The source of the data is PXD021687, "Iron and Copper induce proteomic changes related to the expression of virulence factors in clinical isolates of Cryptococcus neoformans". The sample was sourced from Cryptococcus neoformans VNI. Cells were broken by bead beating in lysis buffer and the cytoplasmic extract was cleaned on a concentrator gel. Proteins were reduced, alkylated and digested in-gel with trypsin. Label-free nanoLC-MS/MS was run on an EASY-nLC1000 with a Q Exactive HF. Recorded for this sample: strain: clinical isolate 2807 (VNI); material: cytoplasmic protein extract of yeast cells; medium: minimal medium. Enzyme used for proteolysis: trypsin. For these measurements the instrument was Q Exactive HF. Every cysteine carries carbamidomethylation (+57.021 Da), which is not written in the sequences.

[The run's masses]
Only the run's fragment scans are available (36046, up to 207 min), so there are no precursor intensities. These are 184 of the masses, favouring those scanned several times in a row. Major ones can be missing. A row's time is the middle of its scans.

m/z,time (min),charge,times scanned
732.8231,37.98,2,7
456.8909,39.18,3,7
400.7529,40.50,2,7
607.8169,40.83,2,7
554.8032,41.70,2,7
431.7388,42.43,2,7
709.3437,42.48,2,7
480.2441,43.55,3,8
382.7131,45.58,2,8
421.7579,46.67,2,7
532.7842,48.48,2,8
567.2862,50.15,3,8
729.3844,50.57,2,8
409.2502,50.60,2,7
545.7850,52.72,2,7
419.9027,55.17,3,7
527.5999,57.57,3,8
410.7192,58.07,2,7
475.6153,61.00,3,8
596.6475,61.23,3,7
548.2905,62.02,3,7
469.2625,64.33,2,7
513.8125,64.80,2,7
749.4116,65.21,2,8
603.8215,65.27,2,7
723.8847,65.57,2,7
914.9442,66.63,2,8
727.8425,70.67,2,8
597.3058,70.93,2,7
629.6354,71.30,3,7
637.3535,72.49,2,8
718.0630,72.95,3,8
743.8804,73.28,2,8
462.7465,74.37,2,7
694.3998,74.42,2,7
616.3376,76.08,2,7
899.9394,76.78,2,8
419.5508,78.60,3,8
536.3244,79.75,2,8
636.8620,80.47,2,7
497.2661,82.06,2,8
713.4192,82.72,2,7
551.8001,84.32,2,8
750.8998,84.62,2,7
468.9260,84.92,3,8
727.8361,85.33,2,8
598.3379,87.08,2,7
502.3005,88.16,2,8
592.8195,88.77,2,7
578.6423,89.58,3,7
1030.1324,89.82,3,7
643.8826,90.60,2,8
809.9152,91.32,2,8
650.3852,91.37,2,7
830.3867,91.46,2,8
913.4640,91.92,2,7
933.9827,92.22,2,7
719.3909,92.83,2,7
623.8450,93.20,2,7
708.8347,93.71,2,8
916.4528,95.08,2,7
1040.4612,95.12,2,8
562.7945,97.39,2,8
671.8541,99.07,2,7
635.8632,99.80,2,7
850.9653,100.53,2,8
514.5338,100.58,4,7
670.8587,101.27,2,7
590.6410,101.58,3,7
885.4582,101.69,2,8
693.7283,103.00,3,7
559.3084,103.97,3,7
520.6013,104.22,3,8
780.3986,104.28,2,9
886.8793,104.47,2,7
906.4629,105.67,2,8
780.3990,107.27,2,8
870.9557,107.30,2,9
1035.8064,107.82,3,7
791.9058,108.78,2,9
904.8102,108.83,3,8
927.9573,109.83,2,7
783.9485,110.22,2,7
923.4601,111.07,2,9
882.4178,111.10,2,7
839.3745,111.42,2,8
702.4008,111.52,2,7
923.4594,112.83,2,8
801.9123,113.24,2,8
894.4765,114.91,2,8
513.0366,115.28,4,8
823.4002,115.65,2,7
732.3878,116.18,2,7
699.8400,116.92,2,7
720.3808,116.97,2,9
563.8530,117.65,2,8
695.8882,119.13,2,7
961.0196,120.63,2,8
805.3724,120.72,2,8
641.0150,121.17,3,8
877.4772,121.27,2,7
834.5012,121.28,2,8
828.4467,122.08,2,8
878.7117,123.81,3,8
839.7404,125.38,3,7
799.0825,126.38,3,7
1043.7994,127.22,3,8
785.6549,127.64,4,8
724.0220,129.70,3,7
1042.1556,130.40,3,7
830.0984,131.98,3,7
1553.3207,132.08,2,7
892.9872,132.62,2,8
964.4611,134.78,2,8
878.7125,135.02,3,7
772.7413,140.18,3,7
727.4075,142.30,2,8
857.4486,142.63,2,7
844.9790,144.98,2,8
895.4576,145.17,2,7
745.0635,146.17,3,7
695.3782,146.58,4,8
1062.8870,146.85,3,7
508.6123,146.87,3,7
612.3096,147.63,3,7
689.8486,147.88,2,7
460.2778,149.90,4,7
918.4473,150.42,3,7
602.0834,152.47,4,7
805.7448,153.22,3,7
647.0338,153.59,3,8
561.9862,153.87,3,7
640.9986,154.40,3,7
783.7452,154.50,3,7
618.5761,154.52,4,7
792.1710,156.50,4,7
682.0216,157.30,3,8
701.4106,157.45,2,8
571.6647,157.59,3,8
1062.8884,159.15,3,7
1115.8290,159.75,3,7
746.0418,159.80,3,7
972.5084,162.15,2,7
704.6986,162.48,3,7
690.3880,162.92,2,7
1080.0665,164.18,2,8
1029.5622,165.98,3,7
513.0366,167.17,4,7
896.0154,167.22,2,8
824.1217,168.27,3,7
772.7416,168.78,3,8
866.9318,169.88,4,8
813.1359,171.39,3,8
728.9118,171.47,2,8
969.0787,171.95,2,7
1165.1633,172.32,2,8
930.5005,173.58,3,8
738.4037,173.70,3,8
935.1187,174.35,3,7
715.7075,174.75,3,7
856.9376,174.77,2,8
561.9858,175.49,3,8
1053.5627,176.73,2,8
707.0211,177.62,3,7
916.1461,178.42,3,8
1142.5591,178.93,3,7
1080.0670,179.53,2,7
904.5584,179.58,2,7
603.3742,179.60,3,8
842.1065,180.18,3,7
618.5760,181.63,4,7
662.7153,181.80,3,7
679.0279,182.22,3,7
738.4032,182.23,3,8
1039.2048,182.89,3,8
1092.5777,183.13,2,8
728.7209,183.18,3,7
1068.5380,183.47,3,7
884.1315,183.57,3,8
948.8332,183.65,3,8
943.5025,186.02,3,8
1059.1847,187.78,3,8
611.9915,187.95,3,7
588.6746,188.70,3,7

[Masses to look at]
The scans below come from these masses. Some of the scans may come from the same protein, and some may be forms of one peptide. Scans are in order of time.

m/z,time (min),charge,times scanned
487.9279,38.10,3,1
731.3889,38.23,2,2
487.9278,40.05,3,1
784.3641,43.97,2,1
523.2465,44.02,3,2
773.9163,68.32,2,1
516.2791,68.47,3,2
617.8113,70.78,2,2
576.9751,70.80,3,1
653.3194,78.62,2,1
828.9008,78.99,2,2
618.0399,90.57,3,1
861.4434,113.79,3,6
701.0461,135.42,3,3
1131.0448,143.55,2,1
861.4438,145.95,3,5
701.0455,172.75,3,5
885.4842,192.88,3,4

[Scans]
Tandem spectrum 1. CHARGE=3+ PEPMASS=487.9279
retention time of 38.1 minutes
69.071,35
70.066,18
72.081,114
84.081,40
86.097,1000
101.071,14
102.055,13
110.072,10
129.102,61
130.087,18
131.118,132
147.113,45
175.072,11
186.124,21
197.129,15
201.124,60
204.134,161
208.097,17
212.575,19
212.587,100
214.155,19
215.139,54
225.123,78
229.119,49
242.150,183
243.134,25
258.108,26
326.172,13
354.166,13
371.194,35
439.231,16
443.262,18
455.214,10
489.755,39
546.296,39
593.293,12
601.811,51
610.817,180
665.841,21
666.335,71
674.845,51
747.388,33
Labelled peaks: 147.113 -> y1, 204.134 -> y2, 593.293 -> y5, 439.231 -> y8 2+, 489.755 -> y9 2+, 546.296 -> y10 2+, 610.817 -> y11 2+, 674.845 -> y12 2+, 242.150 -> b2, 371.194 -> b3, 129.102 -> y1-H2O, 130.087 -> y1-NH3, 186.124 -> y2-H2O, 601.811 -> y11-H2O 2+, 665.841 -> y12-H2O 2+, 666.335 -> y12-NH3 2+, 225.123 -> b2-NH3, 354.166 -> b3-NH3, 214.155 -> a2, 197.129 -> int LT-H2O, 215.139 -> int LT, 243.134 -> int EL, 258.108 -> int QE, 70.066 -> P immonium, 84.081 -> K-NH3 immonium, 86.097 -> L/I immonium, 101.071 -> Q immonium, 102.055 -> E immonium
Best candidate: IQELTGARPYEGK (prob. 0.99)

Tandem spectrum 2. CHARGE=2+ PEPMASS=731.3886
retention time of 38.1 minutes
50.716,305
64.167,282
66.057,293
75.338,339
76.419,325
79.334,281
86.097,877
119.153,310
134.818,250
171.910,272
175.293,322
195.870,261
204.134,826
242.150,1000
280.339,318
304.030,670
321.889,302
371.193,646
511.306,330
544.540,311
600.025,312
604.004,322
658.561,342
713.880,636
Same neutral mass as scan 1, at another charge and at about the same time. Recurring here: that scan's b2, b3 and y2.
Labelled peaks: 204.134 -> y2, 242.150 -> b2, 371.193 -> b3, 86.097 -> L/I immonium
Best candidate: IQELTGARPYEGK (prob. 0.90)

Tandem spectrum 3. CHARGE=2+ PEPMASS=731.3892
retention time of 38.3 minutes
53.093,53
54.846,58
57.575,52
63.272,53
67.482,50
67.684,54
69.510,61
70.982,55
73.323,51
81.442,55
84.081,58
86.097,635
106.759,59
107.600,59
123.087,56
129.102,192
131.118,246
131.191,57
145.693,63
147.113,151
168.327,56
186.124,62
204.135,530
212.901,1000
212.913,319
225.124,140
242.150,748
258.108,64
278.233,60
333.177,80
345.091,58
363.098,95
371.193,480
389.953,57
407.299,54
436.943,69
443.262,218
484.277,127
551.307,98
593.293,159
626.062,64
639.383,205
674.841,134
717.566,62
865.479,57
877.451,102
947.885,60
The same precursor as scan 2 and at about the same time. Recurring here: that scan's b2, b3 and y2.
Labelled peaks: 147.113 -> y1, 204.135 -> y2, 333.177 -> y3, 593.293 -> y5, 877.451 -> y8, 674.841 -> y12 2+, 242.150 -> b2, 371.193 -> b3, 484.277 -> b4, 129.102 -> y1-H2O, 186.124 -> y2-H2O, 225.124 -> b2-NH3, 258.108 -> int QE, 84.081 -> K-NH3 immonium, 86.097 -> L/I immonium
Best candidate: IQELTGARPYEGK (prob. 0.99)

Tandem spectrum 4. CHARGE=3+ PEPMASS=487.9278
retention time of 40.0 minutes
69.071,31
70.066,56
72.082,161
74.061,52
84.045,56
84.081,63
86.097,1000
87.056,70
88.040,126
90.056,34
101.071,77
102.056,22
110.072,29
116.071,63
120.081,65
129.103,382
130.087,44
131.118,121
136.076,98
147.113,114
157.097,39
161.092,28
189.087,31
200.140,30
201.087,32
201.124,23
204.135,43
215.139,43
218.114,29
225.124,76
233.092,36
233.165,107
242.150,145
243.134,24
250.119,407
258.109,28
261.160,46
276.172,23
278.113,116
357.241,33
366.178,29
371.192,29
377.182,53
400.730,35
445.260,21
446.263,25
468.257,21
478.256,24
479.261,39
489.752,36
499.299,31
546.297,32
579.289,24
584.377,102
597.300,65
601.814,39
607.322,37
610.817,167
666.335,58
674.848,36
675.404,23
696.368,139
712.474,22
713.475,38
The same precursor as scan 1, but 2 min later. Shared peaks include scan 1's b2, b3, y1, y2, y9 2+, y10 2+, y11 2+ and y12 2+.
Labelled peaks: 147.113 -> y1, 74.061 -> y1 2+, 204.135 -> y2, 489.752 -> y9 2+, 546.297 -> y10 2+, 610.817 -> y11 2+, 674.848 -> y12 2+, 242.150 -> b2, 371.192 -> b3, 129.103 -> y1-H2O, 130.087 -> y1-NH3, 601.814 -> y11-H2O 2+, 666.335 -> y12-NH3 2+, 225.124 -> b2-NH3, 215.139 -> int LT, 243.134 -> int EL, 258.109 -> int QE, 70.066 -> P immonium, 84.045 -> E-H2O immonium, 84.081 -> K-NH3 immonium, 86.097 -> L/I immonium, 101.071 -> Q immonium, 102.056 -> E immonium, 136.076 -> Y immonium
Best candidate: IQELTGARPYEGK (prob. 0.99)

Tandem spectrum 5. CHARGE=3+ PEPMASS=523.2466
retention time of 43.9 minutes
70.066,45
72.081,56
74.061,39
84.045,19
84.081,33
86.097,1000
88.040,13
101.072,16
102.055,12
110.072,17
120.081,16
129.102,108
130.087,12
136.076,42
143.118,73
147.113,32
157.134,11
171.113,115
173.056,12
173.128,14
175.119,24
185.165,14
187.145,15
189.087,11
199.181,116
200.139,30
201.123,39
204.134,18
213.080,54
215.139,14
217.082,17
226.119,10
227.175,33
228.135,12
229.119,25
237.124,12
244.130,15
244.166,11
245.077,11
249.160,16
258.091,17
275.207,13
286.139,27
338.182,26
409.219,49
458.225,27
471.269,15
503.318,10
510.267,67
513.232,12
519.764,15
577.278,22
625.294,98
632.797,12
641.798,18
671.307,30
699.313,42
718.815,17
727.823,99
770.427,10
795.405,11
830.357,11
Labelled peaks: 175.119 -> y1, 338.182 -> y2, 409.219 -> y3, 510.267 -> y4, 625.294 -> y5, 795.405 -> y7, 519.764 -> y9 2+, 577.278 -> y10 2+, 641.798 -> y11 2+, 699.313 -> y12 2+, 727.823 -> y13 2+, 171.113 -> b2, 286.139 -> b3, 830.357 -> b8, 632.797 -> y11-H2O 2+, 718.815 -> y13-H2O 2+, 143.118 -> a2, 173.056 -> int GD, 189.087 -> int DT-CO, 201.123 -> int ID-CO, 217.082 -> int DT, 229.119 -> int ID, 244.130 -> int DK, 245.077 -> int DE, 74.061 -> T immonium, 84.045 -> E-H2O immonium, 84.081 -> K-NH3 immonium, 86.097 -> L/I immonium, 88.040 -> D immonium, 102.055 -> E immonium, 136.076 -> Y immonium
Best candidate: LGDEDKDGIDTAYR (prob. 0.99)

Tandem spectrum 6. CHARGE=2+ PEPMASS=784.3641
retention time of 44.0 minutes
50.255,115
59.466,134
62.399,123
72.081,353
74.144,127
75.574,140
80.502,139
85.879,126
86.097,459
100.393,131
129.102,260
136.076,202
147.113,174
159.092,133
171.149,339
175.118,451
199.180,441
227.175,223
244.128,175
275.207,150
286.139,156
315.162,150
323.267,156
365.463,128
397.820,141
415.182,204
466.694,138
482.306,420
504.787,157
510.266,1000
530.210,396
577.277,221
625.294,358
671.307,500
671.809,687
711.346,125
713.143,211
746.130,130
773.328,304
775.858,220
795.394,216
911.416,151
The same neutral mass as scan 5, at another charge and at about the same time. Recurring here: scan 5's b3, y1, y4, y5, y7 and y10 2+.
Labelled peaks: 175.118 -> y1, 510.266 -> y4, 625.294 -> y5, 795.394 -> y7, 577.277 -> y10 2+, 286.139 -> b3, 415.182 -> b4, 530.210 -> b5, 773.328 -> b7, 775.858 -> prec-NH3 2+, 86.097 -> L/I immonium, 136.076 -> Y immonium
Best candidate: LGDEDKDGIDTAYR (prob. 0.99)

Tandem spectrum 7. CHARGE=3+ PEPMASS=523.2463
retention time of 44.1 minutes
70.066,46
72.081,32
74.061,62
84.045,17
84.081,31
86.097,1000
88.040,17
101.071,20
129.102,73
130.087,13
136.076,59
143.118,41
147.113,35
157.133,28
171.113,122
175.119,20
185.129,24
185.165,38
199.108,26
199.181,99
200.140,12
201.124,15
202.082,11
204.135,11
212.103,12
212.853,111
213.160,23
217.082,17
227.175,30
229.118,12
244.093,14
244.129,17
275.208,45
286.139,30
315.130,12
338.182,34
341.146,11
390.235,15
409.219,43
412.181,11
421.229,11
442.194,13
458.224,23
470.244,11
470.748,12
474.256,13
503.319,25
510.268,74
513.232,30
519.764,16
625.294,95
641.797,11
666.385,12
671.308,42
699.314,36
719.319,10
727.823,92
The same precursor as scan 5 and at about the same time. The peaks in common include that scan's y2, y3, y4, y5, y9 2+, y11 2+, y12 2+ and y13 2+.
Labelled peaks: 175.119 -> y1, 338.182 -> y2, 409.219 -> y3, 510.268 -> y4, 625.294 -> y5, 519.764 -> y9 2+, 641.797 -> y11 2+, 699.314 -> y12 2+, 727.823 -> y13 2+, 171.113 -> b2, 286.139 -> b3, 143.118 -> a2, 201.124 -> int ID-CO, 217.082 -> int DT, 229.118 -> int ID, 244.129 -> int DK, 74.061 -> T immonium, 84.045 -> E-H2O immonium, 84.081 -> K-NH3 immonium, 86.097 -> L/I immonium, 88.040 -> D immonium, 136.076 -> Y immonium
Best candidate: LGDEDKDGIDTAYR (prob. 0.99)

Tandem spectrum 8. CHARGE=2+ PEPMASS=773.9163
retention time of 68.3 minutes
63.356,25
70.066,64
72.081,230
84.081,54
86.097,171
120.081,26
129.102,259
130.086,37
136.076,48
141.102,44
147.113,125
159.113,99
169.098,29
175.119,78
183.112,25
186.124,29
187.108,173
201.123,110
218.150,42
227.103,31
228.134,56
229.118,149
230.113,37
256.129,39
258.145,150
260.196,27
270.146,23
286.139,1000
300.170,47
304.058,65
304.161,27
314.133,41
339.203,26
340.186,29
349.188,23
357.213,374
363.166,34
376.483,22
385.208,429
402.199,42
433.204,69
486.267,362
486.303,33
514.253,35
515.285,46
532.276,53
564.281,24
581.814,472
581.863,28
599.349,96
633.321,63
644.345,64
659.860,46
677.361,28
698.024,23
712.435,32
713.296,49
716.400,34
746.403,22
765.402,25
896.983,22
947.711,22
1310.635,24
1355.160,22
Labelled peaks: 147.113 -> y1, 218.150 -> y2, 486.267 -> y5, 599.349 -> y6, 712.435 -> y7, 581.814 -> y11 2+, 659.860 -> y13 2+, 716.400 -> y14 2+, 229.118 -> b2, 286.139 -> b3, 385.208 -> b4, 129.102 -> y1-H2O, 130.086 -> y1-NH3, 201.123 -> a2, 258.145 -> a3, 357.213 -> a4, 765.402 -> prec-NH3 2+, 227.103 -> int PE, 314.133 -> int PES, 564.281 -> int PESHI, 677.361 -> int PESHIL, 70.066 -> P immonium, 72.081 -> V immonium, 84.081 -> K-NH3 immonium, 86.097 -> L/I immonium
Best candidate: DLGVPESHILPGNAK (prob. 0.99)

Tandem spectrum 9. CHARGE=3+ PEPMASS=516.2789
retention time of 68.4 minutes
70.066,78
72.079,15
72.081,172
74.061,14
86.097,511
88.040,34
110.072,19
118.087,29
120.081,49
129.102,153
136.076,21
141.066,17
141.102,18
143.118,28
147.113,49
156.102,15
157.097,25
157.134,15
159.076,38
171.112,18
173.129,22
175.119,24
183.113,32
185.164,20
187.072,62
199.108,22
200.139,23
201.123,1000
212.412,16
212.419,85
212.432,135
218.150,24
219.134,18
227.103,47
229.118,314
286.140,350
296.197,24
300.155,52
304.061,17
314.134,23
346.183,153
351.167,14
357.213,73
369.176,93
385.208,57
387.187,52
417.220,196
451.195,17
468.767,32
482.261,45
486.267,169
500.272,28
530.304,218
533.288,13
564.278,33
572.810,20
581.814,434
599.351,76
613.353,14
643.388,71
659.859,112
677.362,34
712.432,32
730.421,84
The same neutral mass as scan 8, in a different charge state and at about the same time. The peaks in common include that scan's b4, y1, y2, y5, y6, y7, y11 2+ and y13 2+.
Labelled peaks: 147.113 -> y1, 74.061 -> y1 2+, 218.150 -> y2, 486.267 -> y5, 599.351 -> y6, 712.432 -> y7, 468.767 -> y9 2+, 533.288 -> y10 2+, 581.814 -> y11 2+, 659.859 -> y13 2+, 229.118 -> b2, 286.140 -> b3, 385.208 -> b4, 482.261 -> b5, 129.102 -> y1-H2O, 200.139 -> y2-H2O, 572.810 -> y11-H2O 2+, 88.040 -> a1, 201.123 -> a2, 357.213 -> a4, 143.118 -> int LG-CO, 157.097 -> int GV, 171.112 -> int LG, 199.108 -> int PE-CO, 227.103 -> int PE, 314.134 -> int PES, 451.195 -> int PESH, 564.278 -> int PESHI, 677.362 -> int PESHIL, 70.066 -> P immonium, 72.081 -> V immonium, 86.097 -> L/I immonium, 110.072 -> H immonium
Best candidate: DLGVPESHILPGNAK (prob. 0.99)

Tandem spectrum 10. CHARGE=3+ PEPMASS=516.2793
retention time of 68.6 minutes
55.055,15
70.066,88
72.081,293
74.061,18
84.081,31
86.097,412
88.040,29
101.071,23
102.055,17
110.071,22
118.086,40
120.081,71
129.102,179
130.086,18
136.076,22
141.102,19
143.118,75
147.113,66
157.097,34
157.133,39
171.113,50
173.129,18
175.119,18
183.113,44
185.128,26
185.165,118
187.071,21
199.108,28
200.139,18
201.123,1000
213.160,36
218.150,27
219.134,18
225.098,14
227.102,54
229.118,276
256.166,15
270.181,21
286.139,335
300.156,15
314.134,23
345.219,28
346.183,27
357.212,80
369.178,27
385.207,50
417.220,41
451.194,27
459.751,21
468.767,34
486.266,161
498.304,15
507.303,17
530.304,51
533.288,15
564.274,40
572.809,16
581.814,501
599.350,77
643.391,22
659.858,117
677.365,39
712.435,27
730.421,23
Same precursor as scan 9 and at about the same time. Shared peaks include scan 9's y2, y5, y6, y7, y9 2+, y10 2+, y11 2+ and y13 2+.
Labelled peaks: 147.113 -> y1, 74.061 -> y1 2+, 218.150 -> y2, 486.266 -> y5, 599.350 -> y6, 712.435 -> y7, 468.767 -> y9 2+, 533.288 -> y10 2+, 581.814 -> y11 2+, 659.858 -> y13 2+, 229.118 -> b2, 286.139 -> b3, 385.207 -> b4, 129.102 -> y1-H2O, 130.086 -> y1-NH3, 200.139 -> y2-H2O, 572.809 -> y11-H2O 2+, 88.040 -> a1, 201.123 -> a2, 357.212 -> a4, 143.118 -> int LG-CO, 157.097 -> int GV, 171.113 -> int LG, 199.108 -> int PE-CO, 225.098 -> int SH, 227.102 -> int PE, 270.181 -> int LGV, 314.134 -> int PES, 451.194 -> int PESH, 564.274 -> int PESHI, 677.365 -> int PESHIL, 70.066 -> P immonium, 72.081 -> V immonium, 84.081 -> K-NH3 immonium, 86.097 -> L/I immonium, 102.055 -> E immonium, 110.071 -> H immonium
Best candidate: DLGVPESHILPGNAK (prob. 0.99)

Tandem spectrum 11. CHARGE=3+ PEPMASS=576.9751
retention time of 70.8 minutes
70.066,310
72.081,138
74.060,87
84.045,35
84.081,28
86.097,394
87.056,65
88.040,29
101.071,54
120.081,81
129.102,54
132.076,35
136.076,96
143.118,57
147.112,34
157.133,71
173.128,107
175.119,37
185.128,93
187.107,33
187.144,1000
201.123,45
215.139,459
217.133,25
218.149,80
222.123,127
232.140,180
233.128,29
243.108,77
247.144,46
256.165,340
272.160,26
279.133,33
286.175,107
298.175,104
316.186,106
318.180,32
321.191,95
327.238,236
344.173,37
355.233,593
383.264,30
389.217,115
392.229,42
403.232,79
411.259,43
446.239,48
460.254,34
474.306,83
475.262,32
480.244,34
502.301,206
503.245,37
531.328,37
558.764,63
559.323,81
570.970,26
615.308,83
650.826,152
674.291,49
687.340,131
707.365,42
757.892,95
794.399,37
Labelled peaks: 175.119 -> y1, 232.140 -> y2, 475.262 -> y4, 687.340 -> y6, 344.173 -> y6 2+, 558.764 -> y11 2+, 615.308 -> y12 2+, 650.826 -> y13 2+, 707.365 -> y14 2+, 757.892 -> y15 2+, 215.139 -> b2, 316.186 -> b3, 298.175 -> b3-H2O, 411.259 -> b4-H2O, 74.060 -> a1, 187.144 -> a2, 570.970 -> prec-H2O 3+, 157.133 -> int IA-CO, 173.128 -> int IS-CO, 185.128 -> int IA, 201.123 -> int IS, 272.160 -> int AIS, 286.175 -> int TIA, 70.066 -> P immonium, 84.081 -> K-NH3 immonium, 86.097 -> L/I immonium, 88.040 -> D immonium
Best candidate: TLTIAISDGGIPDKDGR (prob. 0.99)

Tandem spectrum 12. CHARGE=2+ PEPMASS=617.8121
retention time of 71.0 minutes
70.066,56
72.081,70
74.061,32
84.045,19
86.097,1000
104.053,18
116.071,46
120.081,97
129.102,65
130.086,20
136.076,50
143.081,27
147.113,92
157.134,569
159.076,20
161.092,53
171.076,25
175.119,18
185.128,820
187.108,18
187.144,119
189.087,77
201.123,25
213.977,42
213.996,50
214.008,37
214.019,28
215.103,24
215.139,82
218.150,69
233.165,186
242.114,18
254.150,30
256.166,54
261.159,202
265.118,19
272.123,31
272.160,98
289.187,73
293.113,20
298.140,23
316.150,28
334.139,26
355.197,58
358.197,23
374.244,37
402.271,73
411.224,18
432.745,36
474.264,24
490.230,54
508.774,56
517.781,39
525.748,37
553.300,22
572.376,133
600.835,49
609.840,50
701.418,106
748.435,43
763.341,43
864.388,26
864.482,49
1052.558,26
Labelled peaks: none
Best candidate: no confident match

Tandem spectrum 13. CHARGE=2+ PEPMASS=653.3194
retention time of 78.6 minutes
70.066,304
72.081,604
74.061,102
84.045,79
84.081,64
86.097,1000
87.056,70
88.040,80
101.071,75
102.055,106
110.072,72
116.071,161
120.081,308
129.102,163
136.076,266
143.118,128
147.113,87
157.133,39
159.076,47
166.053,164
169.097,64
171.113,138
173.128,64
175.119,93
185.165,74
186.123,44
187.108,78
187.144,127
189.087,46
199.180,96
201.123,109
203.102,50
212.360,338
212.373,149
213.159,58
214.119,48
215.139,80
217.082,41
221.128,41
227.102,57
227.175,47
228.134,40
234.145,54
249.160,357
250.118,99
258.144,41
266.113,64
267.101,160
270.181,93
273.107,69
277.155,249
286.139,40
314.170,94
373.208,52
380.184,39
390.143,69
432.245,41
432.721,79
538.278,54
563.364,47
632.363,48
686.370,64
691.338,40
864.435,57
Labelled peaks: 147.113 -> y1, 277.155 -> b2, 129.102 -> y1-H2O, 201.123 -> y2-NH3, 249.160 -> a2, 72.081 -> V immonium, 74.061 -> T immonium, 84.045 -> E-H2O immonium, 84.081 -> K-NH3 immonium, 86.097 -> L/I immonium, 88.040 -> D immonium, 102.055 -> E immonium, 120.081 -> F immonium, 136.076 -> Y immonium
Best candidate: LYVTYFEGDAK (prob. 0.60)

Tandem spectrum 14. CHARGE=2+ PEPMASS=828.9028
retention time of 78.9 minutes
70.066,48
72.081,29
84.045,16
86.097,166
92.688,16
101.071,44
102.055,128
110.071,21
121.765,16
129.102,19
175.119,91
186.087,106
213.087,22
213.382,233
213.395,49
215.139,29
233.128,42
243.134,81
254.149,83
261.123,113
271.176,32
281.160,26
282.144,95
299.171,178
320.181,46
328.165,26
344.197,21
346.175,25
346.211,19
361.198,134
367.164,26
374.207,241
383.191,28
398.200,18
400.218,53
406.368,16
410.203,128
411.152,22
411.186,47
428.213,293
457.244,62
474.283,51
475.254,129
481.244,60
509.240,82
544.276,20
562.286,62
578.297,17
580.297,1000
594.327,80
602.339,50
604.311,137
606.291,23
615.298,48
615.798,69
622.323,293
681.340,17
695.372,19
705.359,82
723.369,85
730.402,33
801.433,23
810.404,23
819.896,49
Labelled peaks: 175.119 -> y1, 361.198 -> y2, 474.283 -> y3, 602.339 -> y4, 730.402 -> y5, 801.433 -> y6, 615.298 -> y10 2+, 186.087 -> b2, 299.171 -> b3, 428.213 -> b4, 606.291 -> y10-H2O 2+, 281.160 -> b3-H2O, 282.144 -> b3-NH3, 410.203 -> b4-H2O, 411.186 -> b4-NH3, 101.071 -> a1, 271.176 -> a3, 400.218 -> a4, 819.896 -> prec-H2O 2+, 70.066 -> P immonium, 84.045 -> E-H2O immonium, 86.097 -> L/I immonium, 102.055 -> E immonium, 615.798 -> y10 2+ isotope
Best candidate: QGLEPDSEAQQIWR (prob. 0.99)

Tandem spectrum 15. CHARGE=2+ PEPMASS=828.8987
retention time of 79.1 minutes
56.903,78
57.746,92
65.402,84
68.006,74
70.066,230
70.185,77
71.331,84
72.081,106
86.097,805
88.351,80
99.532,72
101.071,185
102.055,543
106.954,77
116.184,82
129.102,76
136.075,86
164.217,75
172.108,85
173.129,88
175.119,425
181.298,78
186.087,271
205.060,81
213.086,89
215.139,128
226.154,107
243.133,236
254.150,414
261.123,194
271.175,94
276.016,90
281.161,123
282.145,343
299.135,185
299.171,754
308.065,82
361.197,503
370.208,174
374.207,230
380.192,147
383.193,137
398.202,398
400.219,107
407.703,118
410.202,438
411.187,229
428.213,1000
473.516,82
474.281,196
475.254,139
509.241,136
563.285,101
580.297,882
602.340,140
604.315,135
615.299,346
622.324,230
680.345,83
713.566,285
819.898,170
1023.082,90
Same precursor as scan 14 and at about the same time. Recurring here: that scan's b2, b3, b4, y1, y2, y3, y4 and y10 2+.
Labelled peaks: 175.119 -> y1, 361.197 -> y2, 474.281 -> y3, 602.340 -> y4, 615.299 -> y10 2+, 186.087 -> b2, 299.171 -> b3, 428.213 -> b4, 281.161 -> b3-H2O, 282.145 -> b3-NH3, 410.202 -> b4-H2O, 411.187 -> b4-NH3, 101.071 -> a1, 271.175 -> a3, 400.219 -> a4, 819.898 -> prec-H2O 2+, 213.086 -> int PD, 215.139 -> int LE-CO, 243.133 -> int LE, 370.208 -> int QQI, 70.066 -> P immonium, 86.097 -> L/I immonium, 102.055 -> E immonium
Best candidate: QGLEPDSEAQQIWR (prob. 0.99)

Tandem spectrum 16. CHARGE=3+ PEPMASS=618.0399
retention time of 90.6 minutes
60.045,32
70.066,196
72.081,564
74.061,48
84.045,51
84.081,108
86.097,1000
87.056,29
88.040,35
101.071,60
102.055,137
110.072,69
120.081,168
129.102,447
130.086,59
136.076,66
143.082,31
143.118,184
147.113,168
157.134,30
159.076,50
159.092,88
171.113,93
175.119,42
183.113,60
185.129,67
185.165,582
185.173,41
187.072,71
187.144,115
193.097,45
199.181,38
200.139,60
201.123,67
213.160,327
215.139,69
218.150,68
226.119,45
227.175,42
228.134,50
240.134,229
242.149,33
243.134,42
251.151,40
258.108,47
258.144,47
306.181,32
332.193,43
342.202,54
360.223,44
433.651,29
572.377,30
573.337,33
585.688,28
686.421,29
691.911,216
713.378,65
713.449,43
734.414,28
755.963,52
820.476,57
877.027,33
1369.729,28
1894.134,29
Labelled peaks: 147.113 -> y1, 74.061 -> y1 2+, 218.150 -> y2, 755.963 -> y14 2+, 820.476 -> y15 2+, 877.027 -> y16 2+, 213.160 -> b2, 342.202 -> b3, 129.102 -> y1-H2O, 130.086 -> y1-NH3, 200.139 -> y2-H2O, 201.123 -> y2-NH3, 185.165 -> a2, 143.118 -> int GL-CO, 159.076 -> int EG-CO, 171.113 -> int GL, 187.072 -> int EG, 187.144 -> int LT-CO, 199.181 -> int LL-CO, 215.139 -> int LT, 227.175 -> int LL, 243.134 -> int IE, 70.066 -> P immonium, 72.081 -> V immonium, 84.045 -> E-H2O immonium, 84.081 -> K-NH3 immonium, 86.097 -> L/I immonium, 88.040 -> D immonium, 102.055 -> E immonium
Best candidate: VIEGLLTLDPGRRLTAK (prob. 0.90)

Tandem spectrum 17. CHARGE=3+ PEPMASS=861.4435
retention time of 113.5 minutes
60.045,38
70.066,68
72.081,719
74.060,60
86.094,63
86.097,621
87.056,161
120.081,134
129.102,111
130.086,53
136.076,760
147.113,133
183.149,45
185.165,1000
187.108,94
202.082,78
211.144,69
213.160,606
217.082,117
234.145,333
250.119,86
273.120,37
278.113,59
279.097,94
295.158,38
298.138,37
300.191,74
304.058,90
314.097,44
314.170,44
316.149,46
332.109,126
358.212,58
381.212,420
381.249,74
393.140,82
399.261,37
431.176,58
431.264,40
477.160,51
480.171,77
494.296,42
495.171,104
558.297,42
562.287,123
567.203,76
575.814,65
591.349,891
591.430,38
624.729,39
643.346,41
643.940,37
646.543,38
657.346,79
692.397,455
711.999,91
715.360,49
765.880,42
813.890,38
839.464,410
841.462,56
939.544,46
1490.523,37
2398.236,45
Labelled peaks: 147.113 -> y1, 74.060 -> y1 2+, 234.145 -> y2, 381.212 -> y3, 494.296 -> y4, 591.349 -> y5, 692.397 -> y6, 839.464 -> y7, 213.160 -> b2, 300.191 -> b3, 399.261 -> b4, 575.814 -> b11 2+, 657.346 -> b12 2+, 129.102 -> y1-H2O, 130.086 -> y1-NH3, 381.249 -> b4-H2O, 813.890 -> b15-H2O 2+, 185.165 -> a2, 183.149 -> int PI-CO, 187.108 -> int VS, 202.082 -> int SN, 211.144 -> int PI, 217.082 -> int DT, 250.119 -> int NY-CO, 278.113 -> int NY, 279.097 -> int YD, 298.138 -> int TDV-H2O, 314.097 -> int DTD-H2O, 316.149 -> int TDV, 332.109 -> int DTD, 358.212 -> int PIF, 393.140 -> int NYD, 431.176 -> int DTDV, 480.171 -> int SNYD, 495.171 -> int YDTD, 60.045 -> S immonium, 70.066 -> P immonium, 72.081 -> V immonium, 86.097 -> L/I immonium, 87.056 -> N immonium, 120.081 -> F immonium, 136.076 -> Y immonium
Best candidate: LVSVLHNVSSNYDTDVFTPIFSK (prob. 0.99)

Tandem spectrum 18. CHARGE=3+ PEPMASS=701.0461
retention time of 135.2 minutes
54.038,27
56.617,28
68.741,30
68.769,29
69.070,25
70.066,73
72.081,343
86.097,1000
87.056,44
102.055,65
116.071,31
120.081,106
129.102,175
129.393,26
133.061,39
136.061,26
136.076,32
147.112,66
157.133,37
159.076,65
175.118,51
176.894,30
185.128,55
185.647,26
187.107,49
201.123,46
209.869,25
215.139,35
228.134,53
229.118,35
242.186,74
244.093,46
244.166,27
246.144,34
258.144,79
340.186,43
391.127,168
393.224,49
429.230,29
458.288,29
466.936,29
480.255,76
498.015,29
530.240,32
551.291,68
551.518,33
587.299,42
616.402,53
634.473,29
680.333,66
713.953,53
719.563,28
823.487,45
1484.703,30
Labelled peaks: 175.118 -> y1, 393.224 -> y3, 480.255 -> y4, 551.291 -> y5, 680.333 -> y6, 242.186 -> b2, 823.487 -> b7, 159.076 -> int AS, 228.134 -> int LN, 244.093 -> int NE, 340.186 -> int IPE, 70.066 -> P immonium, 86.097 -> L/I immonium, 87.056 -> N immonium, 102.055 -> E immonium, 120.081 -> F immonium
Best candidate: KIPELIEILNEEEASFAR (prob. 0.90)

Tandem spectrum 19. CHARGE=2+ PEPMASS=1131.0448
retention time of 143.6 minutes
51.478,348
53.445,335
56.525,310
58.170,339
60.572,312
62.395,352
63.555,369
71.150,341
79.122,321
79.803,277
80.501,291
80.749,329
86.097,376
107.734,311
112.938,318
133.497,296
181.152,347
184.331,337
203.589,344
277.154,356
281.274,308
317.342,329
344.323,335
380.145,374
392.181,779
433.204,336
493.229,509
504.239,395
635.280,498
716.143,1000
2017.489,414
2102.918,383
Labelled peaks: 433.204 -> y3, 504.239 -> y4, 635.280 -> y5, 277.154 -> b2, 392.181 -> b3, 493.229 -> b4, 380.145 -> int YDT, 86.097 -> L/I immonium
Best candidate: LYDTYGFPVDLTQIMAEER (prob. 0.90)

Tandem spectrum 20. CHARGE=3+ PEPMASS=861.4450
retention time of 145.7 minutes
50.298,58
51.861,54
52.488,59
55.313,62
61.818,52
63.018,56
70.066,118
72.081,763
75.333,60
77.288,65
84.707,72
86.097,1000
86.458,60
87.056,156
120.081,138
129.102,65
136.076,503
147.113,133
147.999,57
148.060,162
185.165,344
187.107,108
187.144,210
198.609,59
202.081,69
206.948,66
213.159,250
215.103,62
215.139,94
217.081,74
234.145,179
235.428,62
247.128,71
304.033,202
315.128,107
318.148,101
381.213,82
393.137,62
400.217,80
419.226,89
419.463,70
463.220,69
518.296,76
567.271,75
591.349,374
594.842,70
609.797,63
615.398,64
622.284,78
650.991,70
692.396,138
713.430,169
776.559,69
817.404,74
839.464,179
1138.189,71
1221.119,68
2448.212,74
Same precursor as scan 17, but 32 min later. Shared peaks include that scan's b2, y1, y2, y3, y5, y6 and y7.
Labelled peaks: 147.113 -> y1, 234.145 -> y2, 381.213 -> y3, 591.349 -> y5, 692.396 -> y6, 839.464 -> y7, 213.159 -> b2, 129.102 -> y1-H2O, 185.165 -> a2, 187.107 -> int VS, 202.081 -> int SN, 215.103 -> int DV, 217.081 -> int DT, 393.137 -> int NYD, 463.220 -> int TDVF, 70.066 -> P immonium, 72.081 -> V immonium, 86.097 -> L/I immonium, 87.056 -> N immonium, 120.081 -> F immonium, 136.076 -> Y immonium
Best candidate: LVSVLHNVSSNYDTDVFTPIFSK (prob. 0.90)

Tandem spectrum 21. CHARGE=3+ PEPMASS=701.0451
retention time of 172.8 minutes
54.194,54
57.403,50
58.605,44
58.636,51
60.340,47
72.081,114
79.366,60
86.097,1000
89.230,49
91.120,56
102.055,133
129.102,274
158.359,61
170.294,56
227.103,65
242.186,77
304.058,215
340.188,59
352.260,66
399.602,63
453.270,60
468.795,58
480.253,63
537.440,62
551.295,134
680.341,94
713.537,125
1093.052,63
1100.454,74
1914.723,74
Same precursor as scan 18, but 38 min later. Recurring here: scan 18's b2, y4, y5 and y6.
Labelled peaks: 480.253 -> y4, 551.295 -> y5, 680.341 -> y6, 242.186 -> b2, 468.795 -> b8 2+, 227.103 -> int PE, 340.188 -> int IPE, 453.270 -> int IPEL, 86.097 -> L/I immonium, 102.055 -> E immonium
Best candidate: KIPELIEILNEEEASFAR (prob. 0.90)

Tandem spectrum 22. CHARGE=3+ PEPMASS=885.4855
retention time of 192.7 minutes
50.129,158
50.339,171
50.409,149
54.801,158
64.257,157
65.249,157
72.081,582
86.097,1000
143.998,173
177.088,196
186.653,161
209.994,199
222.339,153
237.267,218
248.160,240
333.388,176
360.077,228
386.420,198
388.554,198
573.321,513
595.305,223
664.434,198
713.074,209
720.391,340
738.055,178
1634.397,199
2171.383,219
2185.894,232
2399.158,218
Labelled peaks: 248.160 -> y2, 573.321 -> y5, 720.391 -> y6, 72.081 -> V immonium, 86.097 -> L/I immonium
Best candidate: IGTFFSSLVPTVVESLGSIFPEVTK (prob. 0.60)

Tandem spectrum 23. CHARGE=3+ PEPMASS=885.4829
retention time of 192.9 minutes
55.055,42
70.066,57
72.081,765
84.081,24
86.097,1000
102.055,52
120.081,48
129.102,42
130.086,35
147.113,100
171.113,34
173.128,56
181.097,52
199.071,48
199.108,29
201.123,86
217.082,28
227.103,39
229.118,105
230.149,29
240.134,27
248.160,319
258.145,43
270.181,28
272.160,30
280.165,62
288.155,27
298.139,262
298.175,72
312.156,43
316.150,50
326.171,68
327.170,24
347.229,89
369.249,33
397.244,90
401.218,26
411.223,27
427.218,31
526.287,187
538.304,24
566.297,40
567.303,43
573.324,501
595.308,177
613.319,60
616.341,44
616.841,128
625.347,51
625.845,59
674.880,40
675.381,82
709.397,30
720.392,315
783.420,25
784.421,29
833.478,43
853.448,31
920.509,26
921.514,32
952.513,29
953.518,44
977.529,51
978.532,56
Labelled peaks: 147.113 -> y1, 248.160 -> y2, 347.229 -> y3, 573.324 -> y5, 720.392 -> y6, 833.478 -> y7, 920.509 -> y8, 977.529 -> y9, 171.113 -> b2, 272.160 -> b3, 566.297 -> b5, 853.448 -> b8, 952.513 -> b9, 129.102 -> y1-H2O, 130.086 -> y1-NH3, 230.149 -> y2-H2O, 401.218 -> b4-H2O, 538.304 -> a5, 173.128 -> int SL-CO, 181.097 -> int PT-H2O, 199.071 -> int ES-H2O, 199.108 -> int PT, 201.123 -> int SL, 217.082 -> int ES, 227.103 -> int PE, 229.118 -> int VE, 240.134 -> int SLG-H2O, 258.145 -> int SLG, 280.165 -> int VPT-H2O, 288.155 -> int SSL, 298.139 -> int VES-H2O, 298.175 -> int VPT, 316.150 -> int VES, 326.171 -> int PEV, 397.244 -> int SLVP, 427.218 -> int PEVT, 526.287 -> int PTVVE, 613.319 -> int PTVVES, 70.066 -> P immonium, 72.081 -> V immonium, 84.081 -> K-NH3 immonium, 86.097 -> L/I immonium, 102.055 -> E immonium, 120.081 -> F immonium, 978.532 -> y9 isotope
Best candidate: IGTFFSSLVPTVVESLGSIFPEVTK (prob. 0.99)

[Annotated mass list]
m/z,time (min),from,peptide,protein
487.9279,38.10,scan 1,IQELTGARPYEGK,ALA1
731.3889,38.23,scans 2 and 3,IQELTGARPYEGK,ALA1
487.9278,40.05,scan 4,IQELTGARPYEGK,ALA1
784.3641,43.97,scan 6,LGDEDKDGIDTAYR,ALA1
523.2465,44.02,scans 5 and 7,LGDEDKDGIDTAYR,ALA1
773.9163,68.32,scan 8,DLGVPESHILPGNAK,ALA1
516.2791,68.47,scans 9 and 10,DLGVPESHILPGNAK,ALA1
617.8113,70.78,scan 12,not assigned,-
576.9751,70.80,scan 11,TLTIAISDGGIPDKDGR,ALA1
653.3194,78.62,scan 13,LYVTYFEGDAK (uncertain),"ALA1, if the peptide is right"
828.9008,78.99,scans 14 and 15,QGLEPDSEAQQIWR,ALA1
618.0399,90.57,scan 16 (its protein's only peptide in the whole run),VIEGLLTLDPGRRLTAK,CMGC/CDK protein kinase (J9VQ29) (rests on one peptide)
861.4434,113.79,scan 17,LVSVLHNVSSNYDTDVFTPIFSK,ALA1
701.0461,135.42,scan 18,KIPELIEILNEEEASFAR,ALA1
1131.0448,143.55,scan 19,LYDTYGFPVDLTQIMAEER,ALA1
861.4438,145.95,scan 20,LVSVLHNVSSNYDTDVFTPIFSK,ALA1
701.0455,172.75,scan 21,KIPELIEILNEEEASFAR,ALA1
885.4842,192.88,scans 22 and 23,IGTFFSSLVPTVVESLGSIFPEVTK,ALA1

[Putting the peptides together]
- Scans 1, 2, 3, 4, 5, 6, 7, 8, 9, 10, 11, 14, 15, 17, 18, 19, 20, 21 and 23: 9 peptides of Alanine--tRNA ligase (ALA1, J9VWG2). These scans cover residues 202-230, 305-354, 362-378, 401-443 and 475-493 of its 1012 residues. Scans 13 and 22 may belong here too.